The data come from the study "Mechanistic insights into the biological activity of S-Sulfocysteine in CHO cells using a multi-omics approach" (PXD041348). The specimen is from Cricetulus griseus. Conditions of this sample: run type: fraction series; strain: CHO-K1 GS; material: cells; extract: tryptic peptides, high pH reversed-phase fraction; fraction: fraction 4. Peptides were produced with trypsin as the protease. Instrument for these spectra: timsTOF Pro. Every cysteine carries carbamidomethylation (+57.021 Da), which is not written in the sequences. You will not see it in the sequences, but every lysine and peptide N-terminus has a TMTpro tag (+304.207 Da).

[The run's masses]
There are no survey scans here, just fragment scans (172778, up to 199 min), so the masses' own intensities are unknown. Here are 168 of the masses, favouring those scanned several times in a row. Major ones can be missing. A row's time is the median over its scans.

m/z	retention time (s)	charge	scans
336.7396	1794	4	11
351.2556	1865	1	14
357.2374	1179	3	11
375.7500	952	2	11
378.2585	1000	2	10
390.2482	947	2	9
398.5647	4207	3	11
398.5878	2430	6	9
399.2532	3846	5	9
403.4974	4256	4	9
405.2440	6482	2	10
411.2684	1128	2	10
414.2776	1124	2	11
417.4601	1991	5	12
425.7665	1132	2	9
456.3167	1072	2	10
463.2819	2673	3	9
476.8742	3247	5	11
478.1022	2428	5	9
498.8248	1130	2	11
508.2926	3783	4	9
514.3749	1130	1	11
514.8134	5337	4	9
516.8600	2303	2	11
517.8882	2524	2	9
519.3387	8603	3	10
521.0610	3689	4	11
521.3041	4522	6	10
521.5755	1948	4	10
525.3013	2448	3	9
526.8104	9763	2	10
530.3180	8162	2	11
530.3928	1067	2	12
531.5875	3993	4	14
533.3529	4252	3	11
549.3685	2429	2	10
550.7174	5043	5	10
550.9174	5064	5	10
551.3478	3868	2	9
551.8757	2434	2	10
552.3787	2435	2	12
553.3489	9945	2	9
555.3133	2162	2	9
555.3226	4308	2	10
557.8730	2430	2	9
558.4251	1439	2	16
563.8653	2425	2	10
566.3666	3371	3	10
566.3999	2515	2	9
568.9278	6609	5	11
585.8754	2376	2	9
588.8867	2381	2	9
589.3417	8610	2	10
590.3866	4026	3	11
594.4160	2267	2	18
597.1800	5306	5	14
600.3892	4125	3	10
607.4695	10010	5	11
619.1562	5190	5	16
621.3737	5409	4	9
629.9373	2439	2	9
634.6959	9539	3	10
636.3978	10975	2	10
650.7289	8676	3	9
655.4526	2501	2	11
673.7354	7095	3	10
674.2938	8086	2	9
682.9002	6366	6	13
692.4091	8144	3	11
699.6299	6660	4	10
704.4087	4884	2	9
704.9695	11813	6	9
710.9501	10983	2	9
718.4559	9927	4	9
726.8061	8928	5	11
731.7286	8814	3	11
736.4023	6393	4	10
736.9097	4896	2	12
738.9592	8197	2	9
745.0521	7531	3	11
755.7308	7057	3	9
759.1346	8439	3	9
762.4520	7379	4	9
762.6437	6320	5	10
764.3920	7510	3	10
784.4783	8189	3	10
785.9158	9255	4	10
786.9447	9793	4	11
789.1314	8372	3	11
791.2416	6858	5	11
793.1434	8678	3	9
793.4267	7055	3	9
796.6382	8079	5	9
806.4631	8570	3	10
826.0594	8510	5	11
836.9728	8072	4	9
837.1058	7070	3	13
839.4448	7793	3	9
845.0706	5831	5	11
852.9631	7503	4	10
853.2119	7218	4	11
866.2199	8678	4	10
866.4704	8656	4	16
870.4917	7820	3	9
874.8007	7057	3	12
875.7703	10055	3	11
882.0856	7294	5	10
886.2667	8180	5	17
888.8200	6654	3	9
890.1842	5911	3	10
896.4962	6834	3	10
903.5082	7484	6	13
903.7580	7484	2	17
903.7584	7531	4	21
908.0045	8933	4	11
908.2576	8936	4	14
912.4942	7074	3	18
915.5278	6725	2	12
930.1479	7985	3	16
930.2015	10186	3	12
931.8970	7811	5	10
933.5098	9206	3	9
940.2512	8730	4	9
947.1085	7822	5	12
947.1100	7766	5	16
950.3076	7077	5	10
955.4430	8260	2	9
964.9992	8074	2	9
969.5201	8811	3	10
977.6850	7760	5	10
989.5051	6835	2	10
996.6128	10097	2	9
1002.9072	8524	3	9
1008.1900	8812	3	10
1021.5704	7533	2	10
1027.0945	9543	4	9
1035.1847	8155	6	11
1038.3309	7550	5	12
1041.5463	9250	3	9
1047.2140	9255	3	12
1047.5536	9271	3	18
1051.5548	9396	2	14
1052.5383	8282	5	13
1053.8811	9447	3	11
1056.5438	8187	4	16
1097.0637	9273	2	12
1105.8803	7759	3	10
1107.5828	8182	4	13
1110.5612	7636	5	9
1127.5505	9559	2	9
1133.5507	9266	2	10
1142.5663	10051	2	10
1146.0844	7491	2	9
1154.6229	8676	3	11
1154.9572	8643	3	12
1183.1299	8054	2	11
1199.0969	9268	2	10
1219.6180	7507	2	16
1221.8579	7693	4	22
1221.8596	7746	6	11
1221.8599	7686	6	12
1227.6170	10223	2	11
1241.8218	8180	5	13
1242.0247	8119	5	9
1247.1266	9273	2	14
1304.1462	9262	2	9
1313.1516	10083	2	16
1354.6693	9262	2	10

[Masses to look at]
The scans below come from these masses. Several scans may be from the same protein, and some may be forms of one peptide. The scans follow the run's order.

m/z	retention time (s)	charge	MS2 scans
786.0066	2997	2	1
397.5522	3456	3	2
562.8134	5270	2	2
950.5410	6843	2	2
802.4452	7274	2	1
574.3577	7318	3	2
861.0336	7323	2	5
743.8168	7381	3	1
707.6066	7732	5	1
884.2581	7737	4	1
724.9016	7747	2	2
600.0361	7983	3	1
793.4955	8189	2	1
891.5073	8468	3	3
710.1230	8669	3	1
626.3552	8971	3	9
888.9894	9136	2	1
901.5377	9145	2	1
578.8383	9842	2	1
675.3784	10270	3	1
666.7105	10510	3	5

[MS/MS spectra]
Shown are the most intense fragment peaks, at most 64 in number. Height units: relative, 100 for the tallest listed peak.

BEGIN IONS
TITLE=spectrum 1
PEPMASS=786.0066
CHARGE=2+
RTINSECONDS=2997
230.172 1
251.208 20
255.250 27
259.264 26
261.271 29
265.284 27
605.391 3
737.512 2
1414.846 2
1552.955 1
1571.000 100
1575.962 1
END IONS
Identified fragments: 605.391: y3 +PGK | 737.512: b1 +K | 1571.000: prec
What it could be:
1. KGTAPGK (prob. 90%)
Protein: Large ribosomal subunit protein eL14 (Rpl14, A0A8C2L675)

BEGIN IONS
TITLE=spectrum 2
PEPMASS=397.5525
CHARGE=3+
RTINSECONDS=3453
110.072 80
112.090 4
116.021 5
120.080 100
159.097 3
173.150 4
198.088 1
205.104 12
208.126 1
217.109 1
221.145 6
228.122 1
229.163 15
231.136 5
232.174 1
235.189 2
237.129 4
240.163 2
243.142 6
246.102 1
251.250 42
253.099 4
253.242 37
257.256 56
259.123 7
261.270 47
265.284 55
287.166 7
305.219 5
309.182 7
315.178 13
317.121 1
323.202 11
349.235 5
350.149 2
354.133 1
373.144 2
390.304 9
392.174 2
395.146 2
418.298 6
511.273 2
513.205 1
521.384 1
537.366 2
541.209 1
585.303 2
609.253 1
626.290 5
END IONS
Identified fragments: none
What it could be: none found

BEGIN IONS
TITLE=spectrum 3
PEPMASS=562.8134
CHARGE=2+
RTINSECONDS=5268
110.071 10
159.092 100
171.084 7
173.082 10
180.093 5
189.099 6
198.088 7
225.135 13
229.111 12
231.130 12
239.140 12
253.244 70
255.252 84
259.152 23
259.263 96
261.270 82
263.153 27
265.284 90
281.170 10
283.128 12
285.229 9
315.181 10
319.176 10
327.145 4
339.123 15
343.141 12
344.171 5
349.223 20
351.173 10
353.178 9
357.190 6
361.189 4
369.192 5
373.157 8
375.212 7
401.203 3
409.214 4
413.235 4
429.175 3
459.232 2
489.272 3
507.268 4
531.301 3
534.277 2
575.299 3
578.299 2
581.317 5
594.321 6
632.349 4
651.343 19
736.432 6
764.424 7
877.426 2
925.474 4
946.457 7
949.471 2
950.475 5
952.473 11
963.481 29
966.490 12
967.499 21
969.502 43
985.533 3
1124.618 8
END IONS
Identified fragments: 531.301: y4 | 632.349: y5 +T | 594.321: b3 +GMT | 651.343: b4 +G | 764.424: b5 +I | 344.171: y2-NH3 | 736.432: a5 | 1124.618: prec | 159.092: imm(W)
What it could be:
1. GMTGIWR (prob. 90%)
Protein: Chloride intracellular channel protein (Clic4, A0A8C2M8T3)

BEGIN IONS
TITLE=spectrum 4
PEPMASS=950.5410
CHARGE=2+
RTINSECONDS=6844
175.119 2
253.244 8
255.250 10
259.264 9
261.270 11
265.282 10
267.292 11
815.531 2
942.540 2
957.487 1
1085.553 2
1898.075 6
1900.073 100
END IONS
Identified fragments: 175.119: y1 +R | 957.487: y10 | 1085.553: y12 +GA | 815.531: b5 | 1900.073: prec
What it could be:
1. AILNVGAPAAGMNAAVR (prob. 60%)
Protein: ATP-dependent 6-phosphofructokinase (Pfkl, A0A8C2M7T8), if the peptide is right

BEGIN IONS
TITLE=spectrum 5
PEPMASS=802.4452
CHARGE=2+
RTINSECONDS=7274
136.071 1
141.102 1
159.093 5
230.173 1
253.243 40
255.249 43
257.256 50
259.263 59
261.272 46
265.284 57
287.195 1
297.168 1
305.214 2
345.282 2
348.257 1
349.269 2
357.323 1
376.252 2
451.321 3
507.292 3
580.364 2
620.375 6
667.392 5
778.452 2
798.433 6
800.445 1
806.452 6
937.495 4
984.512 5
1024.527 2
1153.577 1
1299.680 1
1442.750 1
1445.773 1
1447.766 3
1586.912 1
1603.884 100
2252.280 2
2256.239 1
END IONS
Identified fragments: 451.321: y1 +K | 580.364: y2 +E | 667.392: y3 +S | 798.433: y4 +M | 984.512: y5 +W | 376.252: b1 +A | 507.292: b2 +M | 620.375: b3 +L | 806.452: b4 +W | 937.495: b5 +M | 1024.527: b6 +S | 1153.577: b7 +E | 348.257: a1 | 1603.884: prec | 159.093: imm(W) | 305.214: whole tag
What it could be:
1. AMLWMSEK (prob. 90%)
Protein: ATP-dependent 6-phosphofructokinase (Pfkl, A0A8C2M7T8)

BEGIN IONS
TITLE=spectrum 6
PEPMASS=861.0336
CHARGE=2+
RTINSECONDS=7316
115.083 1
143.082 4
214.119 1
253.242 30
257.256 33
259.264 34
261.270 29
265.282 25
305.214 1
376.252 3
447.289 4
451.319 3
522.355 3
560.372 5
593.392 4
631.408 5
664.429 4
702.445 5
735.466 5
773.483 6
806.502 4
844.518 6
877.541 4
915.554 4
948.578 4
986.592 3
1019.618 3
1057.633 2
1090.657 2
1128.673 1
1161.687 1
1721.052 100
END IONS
Identified fragments: 451.319: y1 +K | 522.355: y2 +A | 593.392: y3 +A | 664.429: y4 +A | 735.466: y5 +A | 806.502: y6 +A | 877.541: y7 +A | 948.578: y8 +A | 1019.618: y9 +A | 1090.657: y10 +A | 1161.687: y11 +A | 376.252: b1 +A | 447.289: b2 +A | 560.372: b3 +I | 631.408: b4 +A | 702.445: b5 +A | 773.483: b6 +A | 844.518: b7 +A | 915.554: b8 +A | 986.592: b9 +A | 1057.633: b10 +A | 1128.673: b11 +A | 1721.052: prec | 214.119: internal AAA | 305.214: whole tag
What it could be:
1. AAIAAAAAAAAAAK (prob. 99%)
Protein: Large ribosomal subunit protein eL14 (Rpl14, A0A8C2L675)

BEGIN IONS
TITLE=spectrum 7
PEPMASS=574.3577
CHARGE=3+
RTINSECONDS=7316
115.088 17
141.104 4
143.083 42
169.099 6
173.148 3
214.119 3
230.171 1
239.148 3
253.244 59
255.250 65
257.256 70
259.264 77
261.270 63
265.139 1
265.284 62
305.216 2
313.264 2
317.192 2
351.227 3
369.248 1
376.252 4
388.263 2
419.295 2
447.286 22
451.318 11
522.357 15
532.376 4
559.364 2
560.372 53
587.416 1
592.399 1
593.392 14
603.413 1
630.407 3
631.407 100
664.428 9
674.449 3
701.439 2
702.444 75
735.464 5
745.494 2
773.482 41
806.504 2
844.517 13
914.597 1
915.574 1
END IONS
The same neutral mass as scan 6, in a different charge state and at about the same time. Recurring here: that scan's b6, b7, y1, y2, y3, y4, y5 and y6.
Identified fragments: 451.318: y1 +K | 522.357: y2 +A | 593.392: y3 +A | 664.428: y4 +A | 735.464: y5 +A | 806.504: y6 +A | 376.252: b1 +A | 447.286: b2 +A | 560.372: b3 +I | 631.407: b4 +A | 702.444: b5 +A | 773.482: b6 +A | 844.517: b7 +A | 419.295: a2 | 532.376: a3 | 603.413: a4 | 674.449: a5 | 214.119: internal AAA | 305.216: whole tag
What it could be:
1. AAIAAAAAAAAAAK (prob. 99%)
Protein: Large ribosomal subunit protein eL14 (Rpl14, A0A8C2L675)

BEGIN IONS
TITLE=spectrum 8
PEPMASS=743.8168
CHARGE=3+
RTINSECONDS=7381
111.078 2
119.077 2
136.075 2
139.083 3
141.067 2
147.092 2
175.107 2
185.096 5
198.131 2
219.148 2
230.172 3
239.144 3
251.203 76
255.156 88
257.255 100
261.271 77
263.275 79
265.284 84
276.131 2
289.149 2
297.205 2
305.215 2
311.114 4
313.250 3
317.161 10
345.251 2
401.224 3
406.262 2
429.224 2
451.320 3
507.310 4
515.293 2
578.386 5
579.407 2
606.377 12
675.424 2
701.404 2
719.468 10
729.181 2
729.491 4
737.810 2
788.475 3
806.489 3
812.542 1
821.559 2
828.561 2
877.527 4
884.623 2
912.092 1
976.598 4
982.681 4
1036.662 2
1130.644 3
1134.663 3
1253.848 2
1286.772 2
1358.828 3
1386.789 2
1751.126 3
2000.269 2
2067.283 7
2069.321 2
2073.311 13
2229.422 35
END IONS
Identified fragments: 451.320: y1 +K | 982.681: y3 +VK | 1253.848: y6 +GTI | 812.542: y10(2+) | 406.262: b1 +T | 507.310: b2 +T | 606.377: b3 +V | 719.468: b4 +I | 806.489: b5 +S | 877.527: b6 +A | 976.598: b7 +V | 1134.663: b9 +GT | 788.475: b5-H2O | 578.386: a3 | 737.810: prec-H2O(3+) | 2229.422: prec | 305.215: whole tag
What it could be:
1. TTVISAVGTIVKK (prob. 90%)
Protein: SAP30-binding protein (Sap30bp, G3HTU4)

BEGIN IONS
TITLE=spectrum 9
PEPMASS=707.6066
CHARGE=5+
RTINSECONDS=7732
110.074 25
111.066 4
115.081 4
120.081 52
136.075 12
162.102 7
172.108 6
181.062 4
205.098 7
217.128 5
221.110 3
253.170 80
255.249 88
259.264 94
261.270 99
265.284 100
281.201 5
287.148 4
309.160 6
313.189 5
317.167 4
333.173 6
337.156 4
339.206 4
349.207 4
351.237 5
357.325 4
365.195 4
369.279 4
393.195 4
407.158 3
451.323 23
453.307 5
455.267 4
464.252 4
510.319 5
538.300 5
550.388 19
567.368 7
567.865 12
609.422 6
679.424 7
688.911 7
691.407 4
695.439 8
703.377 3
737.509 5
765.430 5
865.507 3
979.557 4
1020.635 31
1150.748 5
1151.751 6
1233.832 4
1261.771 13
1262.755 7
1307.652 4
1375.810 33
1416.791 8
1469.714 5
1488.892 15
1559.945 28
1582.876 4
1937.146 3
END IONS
Identified fragments: 451.323: y1 +K | 550.388: y2 +V | 679.424: y3 +E | 1582.876: y11 | 737.509: b1 +K | 453.307: b3(2+) +PA | 1020.635: b4 +D | 567.368: b5(2+) +L | 1261.771: b6 +Q | 1375.810: b7 +N | 1488.892: b8 +L | 1559.945: b9 +A | 455.267: internal PPFI | 703.377: internal PPFITF | 110.074: imm(H) | 120.081: imm(F)
What it could be:
1. KPADLQNLAPGTHPPFITFNSEVK (prob. 99%)
Protein: Chloride intracellular channel protein (Clic4, A0A8C2M8T3)

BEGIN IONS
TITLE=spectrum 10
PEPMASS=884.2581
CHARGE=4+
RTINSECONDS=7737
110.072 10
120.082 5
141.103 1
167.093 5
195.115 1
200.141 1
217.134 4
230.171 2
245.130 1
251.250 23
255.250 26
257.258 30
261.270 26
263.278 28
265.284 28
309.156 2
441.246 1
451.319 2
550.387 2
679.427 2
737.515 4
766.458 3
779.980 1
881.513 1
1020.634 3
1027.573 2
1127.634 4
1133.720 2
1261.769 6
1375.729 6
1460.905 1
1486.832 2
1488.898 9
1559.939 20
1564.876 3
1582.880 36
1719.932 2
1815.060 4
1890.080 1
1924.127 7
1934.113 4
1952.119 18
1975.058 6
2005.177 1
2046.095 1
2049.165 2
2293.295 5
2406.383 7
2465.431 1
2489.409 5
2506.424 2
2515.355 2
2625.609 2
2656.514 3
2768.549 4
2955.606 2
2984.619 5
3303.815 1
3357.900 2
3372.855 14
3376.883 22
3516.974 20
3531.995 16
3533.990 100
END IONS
The same neutral mass as scan 9, in a different charge state and at about the same time. The peaks in common include scan 9's b4, b6, b8, b9, y1, y2, y3 and y11.
Identified fragments: 451.319: y1 +K | 550.387: y2 +V | 679.427: y3 +E | 766.458: y4 +S | 1027.573: y6 +FN | 1582.880: y11 | 1719.932: y12 +H | 1975.058: y15 +PGT | 2046.095: y16 +A | 737.515: b1 +K | 1020.634: b4 +PAD | 1133.720: b5 +L | 1261.769: b6 +Q | 1488.898: b8 +NL | 1559.939: b9 +A | 1815.060: b12 +PGT | 1952.119: b13 +H | 2049.165: b14 +P | 2293.295: b16 +PF | 2406.383: b17 +I | 2768.549: b20 +TFN | 2984.619: b22 +SE | 1564.876: y11-H2O | 1934.113: b13-H2O | 2489.409: b18-H2O | 1460.905: a8 | 1924.127: a13 | 3533.990: prec | 110.072: imm(H) | 120.082: imm(F)
What it could be:
1. KPADLQNLAPGTHPPFITFNSEVK (prob. 99%)
Protein: Chloride intracellular channel protein (Clic4, A0A8C2M8T3)

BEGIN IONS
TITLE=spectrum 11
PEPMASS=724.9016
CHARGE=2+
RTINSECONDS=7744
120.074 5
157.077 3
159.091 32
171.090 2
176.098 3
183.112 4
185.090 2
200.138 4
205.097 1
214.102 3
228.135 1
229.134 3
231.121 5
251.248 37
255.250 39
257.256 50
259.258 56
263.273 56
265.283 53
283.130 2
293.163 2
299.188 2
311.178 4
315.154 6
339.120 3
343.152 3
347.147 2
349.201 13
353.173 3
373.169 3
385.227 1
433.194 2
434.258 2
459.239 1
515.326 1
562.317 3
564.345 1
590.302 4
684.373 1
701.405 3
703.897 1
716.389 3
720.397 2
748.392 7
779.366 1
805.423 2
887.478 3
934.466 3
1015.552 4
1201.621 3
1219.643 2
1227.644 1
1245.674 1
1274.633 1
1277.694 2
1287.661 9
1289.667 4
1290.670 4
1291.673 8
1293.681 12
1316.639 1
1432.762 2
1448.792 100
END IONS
Identified fragments: 515.326: y4 | 701.405: y5 +W | 887.478: y6 +W | 1015.552: y7 +Q | 434.258: b1 +E | 562.317: b2 +Q | 748.392: b3 +W | 934.466: b4 +W | 385.227: y3-NH3 | 684.373: y5-NH3 | 720.397: a3 | 716.389: prec-NH3(2+) | 1448.792: prec | 159.091: imm(W)
What it could be:
1. EQWWLNLR (prob. 90%)
Protein: ATP-dependent 6-phosphofructokinase (Pfkl, A0A8C2M7T8)

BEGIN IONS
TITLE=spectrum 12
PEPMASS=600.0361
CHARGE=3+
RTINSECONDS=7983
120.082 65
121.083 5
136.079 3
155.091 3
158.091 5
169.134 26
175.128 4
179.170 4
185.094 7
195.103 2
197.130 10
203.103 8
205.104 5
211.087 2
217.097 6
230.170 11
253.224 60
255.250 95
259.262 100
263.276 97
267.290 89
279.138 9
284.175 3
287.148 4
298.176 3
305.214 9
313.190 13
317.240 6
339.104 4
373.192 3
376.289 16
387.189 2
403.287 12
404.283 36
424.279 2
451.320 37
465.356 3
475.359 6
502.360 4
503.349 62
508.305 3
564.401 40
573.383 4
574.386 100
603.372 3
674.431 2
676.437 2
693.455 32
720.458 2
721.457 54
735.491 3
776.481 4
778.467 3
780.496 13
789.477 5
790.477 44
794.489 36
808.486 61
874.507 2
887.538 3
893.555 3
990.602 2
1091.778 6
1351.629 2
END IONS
Identified fragments: 451.320: y1 +K | 564.401: y2 +L | 693.455: y3 +E | 794.489: y4 +T | 893.555: y5 +V | 990.602: y6 +P | 404.283: b1 +V | 503.349: b2 +V | 574.386: b3 +A | 721.457: b4 +F | 808.486: b5 +S | 776.481: y4-H2O | 790.477: b5-H2O | 887.538: b6-H2O | 376.289: a1 | 475.359: a2 | 780.496: a5 | 298.176: internal PVT | 120.082: imm(F) | 305.214: whole tag
What it could be:
1. VVAFSPVTELK (prob. 99%)
Protein: ATP-dependent 6-phosphofructokinase (Pfkl, A0A8C2M7T8)

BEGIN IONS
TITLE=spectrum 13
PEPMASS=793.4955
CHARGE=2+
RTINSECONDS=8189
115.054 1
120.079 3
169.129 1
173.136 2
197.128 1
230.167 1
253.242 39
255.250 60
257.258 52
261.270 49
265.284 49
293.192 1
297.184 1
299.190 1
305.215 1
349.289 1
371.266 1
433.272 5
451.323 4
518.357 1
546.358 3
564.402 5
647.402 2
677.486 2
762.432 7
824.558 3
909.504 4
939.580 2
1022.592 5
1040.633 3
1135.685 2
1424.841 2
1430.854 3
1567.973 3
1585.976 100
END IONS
Identified fragments: 451.323: y1 +K | 564.402: y2 +L | 677.486: y3 +I | 824.558: y4 +F | 939.580: y5 +D | 1040.633: y6 +T | 433.272: b1 +Q | 546.358: b2 +L | 647.402: b3 +T | 762.432: b4 +D | 909.504: b5 +F | 1022.592: b6 +I | 1135.685: b7 +L | 518.357: a2 | 1585.976: prec | 120.079: imm(F) | 305.215: whole tag
What it could be:
1. QLTDFILK (prob. 90%)
Protein: Large ribosomal subunit protein eL14 (Rpl14, A0A8C2L675)

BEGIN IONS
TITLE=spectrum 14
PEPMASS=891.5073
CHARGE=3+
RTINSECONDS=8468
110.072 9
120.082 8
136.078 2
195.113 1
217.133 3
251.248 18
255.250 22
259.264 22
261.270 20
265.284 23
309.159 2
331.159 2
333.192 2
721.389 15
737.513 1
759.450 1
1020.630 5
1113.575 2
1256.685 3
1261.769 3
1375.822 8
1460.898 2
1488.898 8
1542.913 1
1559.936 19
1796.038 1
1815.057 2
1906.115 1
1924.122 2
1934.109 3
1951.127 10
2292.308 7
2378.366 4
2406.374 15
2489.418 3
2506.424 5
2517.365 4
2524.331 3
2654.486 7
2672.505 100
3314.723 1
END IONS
Against scan 9, this peptide measures about 861.50 Da lighter. Shared peaks include scan 9's b1, b4, b6, b7, b8 and b9. Shifted by that mass: scan 9's y11 to 721.389 (y6 here).
Identified fragments: 721.389: y6 | 1113.575: y10 | 737.513: b1 +K | 1020.630: b4 +PAD | 1261.769: b6 +LQ | 1375.822: b7 +N | 1488.898: b8 +L | 1559.936: b9 +A | 1815.057: b12 +PGT | 2406.374: b17 | 1542.913: b9-NH3 | 1934.109: b13-H2O | 2489.418: b18-H2O | 1460.898: a8 | 2378.366: a17 | 2672.505: prec | 110.072: imm(H) | 120.082: imm(F)
What it could be:
1. KPADLQNLAPGTHPPFITF (prob. 99%)
Protein: Chloride intracellular channel protein (Clic4, A0A8C2M8T3)

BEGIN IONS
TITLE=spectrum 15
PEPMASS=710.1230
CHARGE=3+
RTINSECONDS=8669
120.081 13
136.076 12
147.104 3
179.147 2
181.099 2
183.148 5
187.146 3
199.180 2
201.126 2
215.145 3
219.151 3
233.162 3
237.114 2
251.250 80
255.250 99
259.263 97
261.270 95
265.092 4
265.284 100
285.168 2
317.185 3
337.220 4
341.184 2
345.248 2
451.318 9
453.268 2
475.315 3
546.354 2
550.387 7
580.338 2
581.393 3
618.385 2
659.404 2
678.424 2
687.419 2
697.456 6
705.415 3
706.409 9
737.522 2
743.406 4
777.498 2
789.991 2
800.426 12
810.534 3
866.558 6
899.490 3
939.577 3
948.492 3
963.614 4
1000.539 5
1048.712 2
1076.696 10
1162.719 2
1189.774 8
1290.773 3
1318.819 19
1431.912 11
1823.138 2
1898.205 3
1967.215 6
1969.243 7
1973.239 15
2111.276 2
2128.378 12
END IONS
Identified fragments: 451.318: y1 +K | 550.387: y2 +V | 697.456: y3 +F | 810.534: y4 +L | 939.577: y5 +E | 737.522: b1 +K | 866.558: b2 +E | 963.614: b3 +P | 1076.696: b4 +L | 1189.774: b5 +I | 1318.819: b6 +E | 1431.912: b7 +L | 789.991: b8(2+) +F | 687.419: y9-H2O(2+) | 120.081: imm(F)
What it could be:
1. KEPLIELFVK (prob. 90%)
Protein: Chloride intracellular channel protein (Clic4, A0A8C2M8T3)

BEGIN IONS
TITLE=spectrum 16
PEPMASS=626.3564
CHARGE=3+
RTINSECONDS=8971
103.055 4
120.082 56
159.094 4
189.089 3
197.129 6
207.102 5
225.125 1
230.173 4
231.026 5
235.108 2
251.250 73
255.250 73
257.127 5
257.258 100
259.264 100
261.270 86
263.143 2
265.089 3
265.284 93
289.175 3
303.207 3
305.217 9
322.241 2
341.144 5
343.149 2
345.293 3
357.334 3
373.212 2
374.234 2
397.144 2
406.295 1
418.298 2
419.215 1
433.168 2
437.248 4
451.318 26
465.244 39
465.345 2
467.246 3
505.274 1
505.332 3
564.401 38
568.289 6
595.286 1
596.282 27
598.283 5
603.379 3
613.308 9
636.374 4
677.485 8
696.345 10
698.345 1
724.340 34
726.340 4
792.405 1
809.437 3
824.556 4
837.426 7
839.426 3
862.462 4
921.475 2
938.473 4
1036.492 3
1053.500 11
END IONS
Relative to scan 13, the neutral mass is about 291.07 Da heavier. The peaks in common include that scan's y1, y2, y3 and y4. Moved by the same mass: scan 13's b1 to 724.340 (b3 here), b2 to 837.426 (b4 here), b3 to 938.473 (b5 here), b4 to 1053.500 (b6 here).
Identified fragments: 451.318: y1 +K | 564.401: y2 +L | 677.485: y3 +I | 824.556: y4 +F | 465.244: b1 +C | 596.282: b2 +M | 724.340: b3 +Q | 837.426: b4 +L | 938.473: b5 +T | 1053.500: b6 +D | 437.248: a1 | 568.289: a2 | 696.345: a3 | 120.082: imm(F)
What it could be:
1. CMQLTDFILK (prob. 99%)
Protein: Large ribosomal subunit protein eL14 (Rpl14, A0A8C2L675)

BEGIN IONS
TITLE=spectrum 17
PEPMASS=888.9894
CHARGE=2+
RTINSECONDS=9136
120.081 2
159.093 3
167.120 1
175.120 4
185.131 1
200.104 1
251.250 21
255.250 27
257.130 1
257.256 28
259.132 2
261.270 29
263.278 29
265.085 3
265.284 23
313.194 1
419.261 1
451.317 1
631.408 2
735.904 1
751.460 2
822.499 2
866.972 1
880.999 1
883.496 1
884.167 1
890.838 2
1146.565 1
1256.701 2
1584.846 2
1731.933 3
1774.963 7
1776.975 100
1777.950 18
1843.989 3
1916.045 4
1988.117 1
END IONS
Identified fragments: 175.120: y1 +R | 1146.565: y9 | 419.261: b1 +N | 631.408: b3 +IV | 1584.846: b11-H2O | 1776.975: prec | 159.093: imm(W)
What it could be:
1. NIVWIAECIAQR (prob. 90%)
Protein: V-type proton ATPase subunit (Atp6v0d1, G3HZM3)

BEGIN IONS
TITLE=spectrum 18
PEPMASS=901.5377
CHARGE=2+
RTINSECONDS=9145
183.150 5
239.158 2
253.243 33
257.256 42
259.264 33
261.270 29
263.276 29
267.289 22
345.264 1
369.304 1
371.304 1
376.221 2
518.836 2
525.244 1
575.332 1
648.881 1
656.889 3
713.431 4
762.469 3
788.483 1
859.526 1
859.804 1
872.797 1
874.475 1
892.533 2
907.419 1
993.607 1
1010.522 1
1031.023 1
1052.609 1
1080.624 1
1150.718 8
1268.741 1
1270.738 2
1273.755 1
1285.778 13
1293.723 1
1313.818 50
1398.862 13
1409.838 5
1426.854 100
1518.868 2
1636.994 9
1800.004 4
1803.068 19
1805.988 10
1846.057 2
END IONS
Identified fragments: 376.221: y3 +PIF | 1150.718: b5 | 1426.854: b7 +YI | 762.469: b8(2+) +P | 1636.994: b9 +I | 648.881: b6-NH3(2+) | 1409.838: b7-NH3 | 1398.862: a7 | 892.533: prec-H2O(2+)
What it could be:
1. AKIDNYIPIF (prob. 90%)
Protein: V-type proton ATPase subunit (Atp6v0d1, G3HZM3)

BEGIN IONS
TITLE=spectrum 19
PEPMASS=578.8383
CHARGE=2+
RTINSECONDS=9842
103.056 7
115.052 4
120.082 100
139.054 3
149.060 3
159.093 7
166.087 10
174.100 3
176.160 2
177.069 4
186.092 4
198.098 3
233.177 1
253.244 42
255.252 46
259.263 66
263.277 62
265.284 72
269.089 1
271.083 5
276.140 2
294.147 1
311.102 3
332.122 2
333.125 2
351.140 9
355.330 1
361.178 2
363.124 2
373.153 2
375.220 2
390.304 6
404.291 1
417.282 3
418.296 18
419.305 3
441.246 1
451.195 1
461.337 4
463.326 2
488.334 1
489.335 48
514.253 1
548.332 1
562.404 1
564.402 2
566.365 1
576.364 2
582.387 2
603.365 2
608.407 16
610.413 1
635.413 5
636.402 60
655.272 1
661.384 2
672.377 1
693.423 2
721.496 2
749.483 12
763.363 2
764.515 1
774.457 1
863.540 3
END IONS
Identified fragments: 166.087: y1 +F | 294.147: y2 +Q | 418.296: b1 +L | 489.335: b2 +A | 636.402: b3 +F | 749.483: b4 +L | 863.540: b5 +N | 390.304: a1 | 461.337: a2 | 608.407: a3 | 721.496: a4 | 120.082: imm(F)
What it could be:
1. LAFLNQF (prob. 95%)
Protein: V-type proton ATPase subunit (Atp6v0d1, G3HZM3)

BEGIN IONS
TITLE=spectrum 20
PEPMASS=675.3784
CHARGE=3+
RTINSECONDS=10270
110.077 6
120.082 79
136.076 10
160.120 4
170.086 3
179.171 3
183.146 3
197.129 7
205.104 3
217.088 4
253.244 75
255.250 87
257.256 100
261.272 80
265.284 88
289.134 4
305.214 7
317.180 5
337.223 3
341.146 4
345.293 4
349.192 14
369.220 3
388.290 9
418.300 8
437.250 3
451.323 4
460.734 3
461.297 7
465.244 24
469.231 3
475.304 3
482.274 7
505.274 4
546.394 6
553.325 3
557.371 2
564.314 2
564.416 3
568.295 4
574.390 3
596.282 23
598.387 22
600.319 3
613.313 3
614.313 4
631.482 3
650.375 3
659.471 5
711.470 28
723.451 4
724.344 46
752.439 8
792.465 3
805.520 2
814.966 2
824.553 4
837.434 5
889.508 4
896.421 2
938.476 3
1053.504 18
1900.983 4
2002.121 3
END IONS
Compared with scan 16, this peptide measures about 147.07 Da heavier. The peaks in common include scan 16's b1, b2, b3, b4, b5 and b6. Shifted by that mass: scan 16's y1 to 598.387 (y2 here), y2 to 711.470 (y3 here), y3 to 824.553 (y4 here).
Identified fragments: 598.387: y2 +KF | 711.470: y3 +L | 824.553: y4 +I | 465.244: b1 +C | 596.282: b2 +M | 724.344: b3 +Q | 837.434: b4 +L | 938.476: b5 +T | 1053.504: b6 +D | 437.250: a1 | 568.295: a2 | 120.082: imm(F) | 305.214: whole tag
What it could be:
1. CMQLTDFILKF (prob. 99%)
Protein: Large ribosomal subunit protein eL14 (Rpl14, A0A8C2L675)

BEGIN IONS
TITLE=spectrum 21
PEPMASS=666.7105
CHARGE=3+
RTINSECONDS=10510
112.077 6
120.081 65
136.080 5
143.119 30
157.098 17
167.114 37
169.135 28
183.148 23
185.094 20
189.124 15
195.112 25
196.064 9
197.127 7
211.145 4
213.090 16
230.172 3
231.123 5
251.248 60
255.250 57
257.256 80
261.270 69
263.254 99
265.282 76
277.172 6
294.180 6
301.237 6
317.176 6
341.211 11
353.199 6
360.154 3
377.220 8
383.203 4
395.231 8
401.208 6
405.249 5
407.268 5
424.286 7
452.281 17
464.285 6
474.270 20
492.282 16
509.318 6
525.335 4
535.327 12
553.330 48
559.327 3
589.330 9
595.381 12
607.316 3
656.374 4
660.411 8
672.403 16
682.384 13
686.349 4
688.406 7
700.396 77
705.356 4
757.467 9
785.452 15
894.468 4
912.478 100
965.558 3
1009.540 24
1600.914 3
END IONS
Identified fragments: none
What it could be: no confident match

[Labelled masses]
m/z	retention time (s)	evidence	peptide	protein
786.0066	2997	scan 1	KGTAPGK	Rpl14
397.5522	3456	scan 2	unknown	-
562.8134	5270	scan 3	GMTGIWR	Clic4
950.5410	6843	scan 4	AILNVGAPAAGMNAAVR (uncertain)	Pfkl, if the peptide is right
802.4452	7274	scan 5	AMLWMSEK	Pfkl
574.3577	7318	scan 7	AAIAAAAAAAAAAK	Rpl14
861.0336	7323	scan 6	AAIAAAAAAAAAAK	Rpl14
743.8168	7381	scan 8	TTVISAVGTIVKK	Sap30bp
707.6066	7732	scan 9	KPADLQNLAPGTHPPFITFNSEVK	Clic4
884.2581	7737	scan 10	KPADLQNLAPGTHPPFITFNSEVK	Clic4
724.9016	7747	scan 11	EQWWLNLR	Pfkl
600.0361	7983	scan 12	VVAFSPVTELK	Pfkl
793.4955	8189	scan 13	QLTDFILK	Rpl14
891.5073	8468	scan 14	KPADLQNLAPGTHPPFITF	Clic4
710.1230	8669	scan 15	KEPLIELFVK	Clic4
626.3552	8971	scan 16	CMQLTDFILK	Rpl14
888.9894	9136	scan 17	NIVWIAECIAQR	Atp6v0d1
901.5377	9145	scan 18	AKIDNYIPIF	Atp6v0d1
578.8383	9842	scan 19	LAFLNQF	Atp6v0d1
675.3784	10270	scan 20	CMQLTDFILKF	Rpl14
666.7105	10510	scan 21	unknown	-

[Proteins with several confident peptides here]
- Scans 1, 6, 7, 13, 16 and 20: 5 peptides of Large ribosomal subunit protein eL14 (Rpl14, A0A8C2L675). These scans cover residues 54-64, 148-161 and 168-174 of its 213 residues.
- Scans 3, 9, 10, 14 and 15: 4 peptides of Chloride intracellular channel protein (Clic4, A0A8C2M8T3). These scans cover residues 15-24, 62-85 and 213-219 of its 253 residues.
- Scans 5, 11 and 12: 3 peptides of ATP-dependent 6-phosphofructokinase (Pfkl, A0A8C2M7T8). These scans cover residues 682-689, 716-726 and 738-745 of its 780 residues. Scan 4 may belong here too.
- Scans 17, 18 and 19: 3 peptides of V-type proton ATPase subunit (Atp6v0d1, G3HZM3). These scans cover residues 304-310, 328-339 and 342-351 of its 351 residues.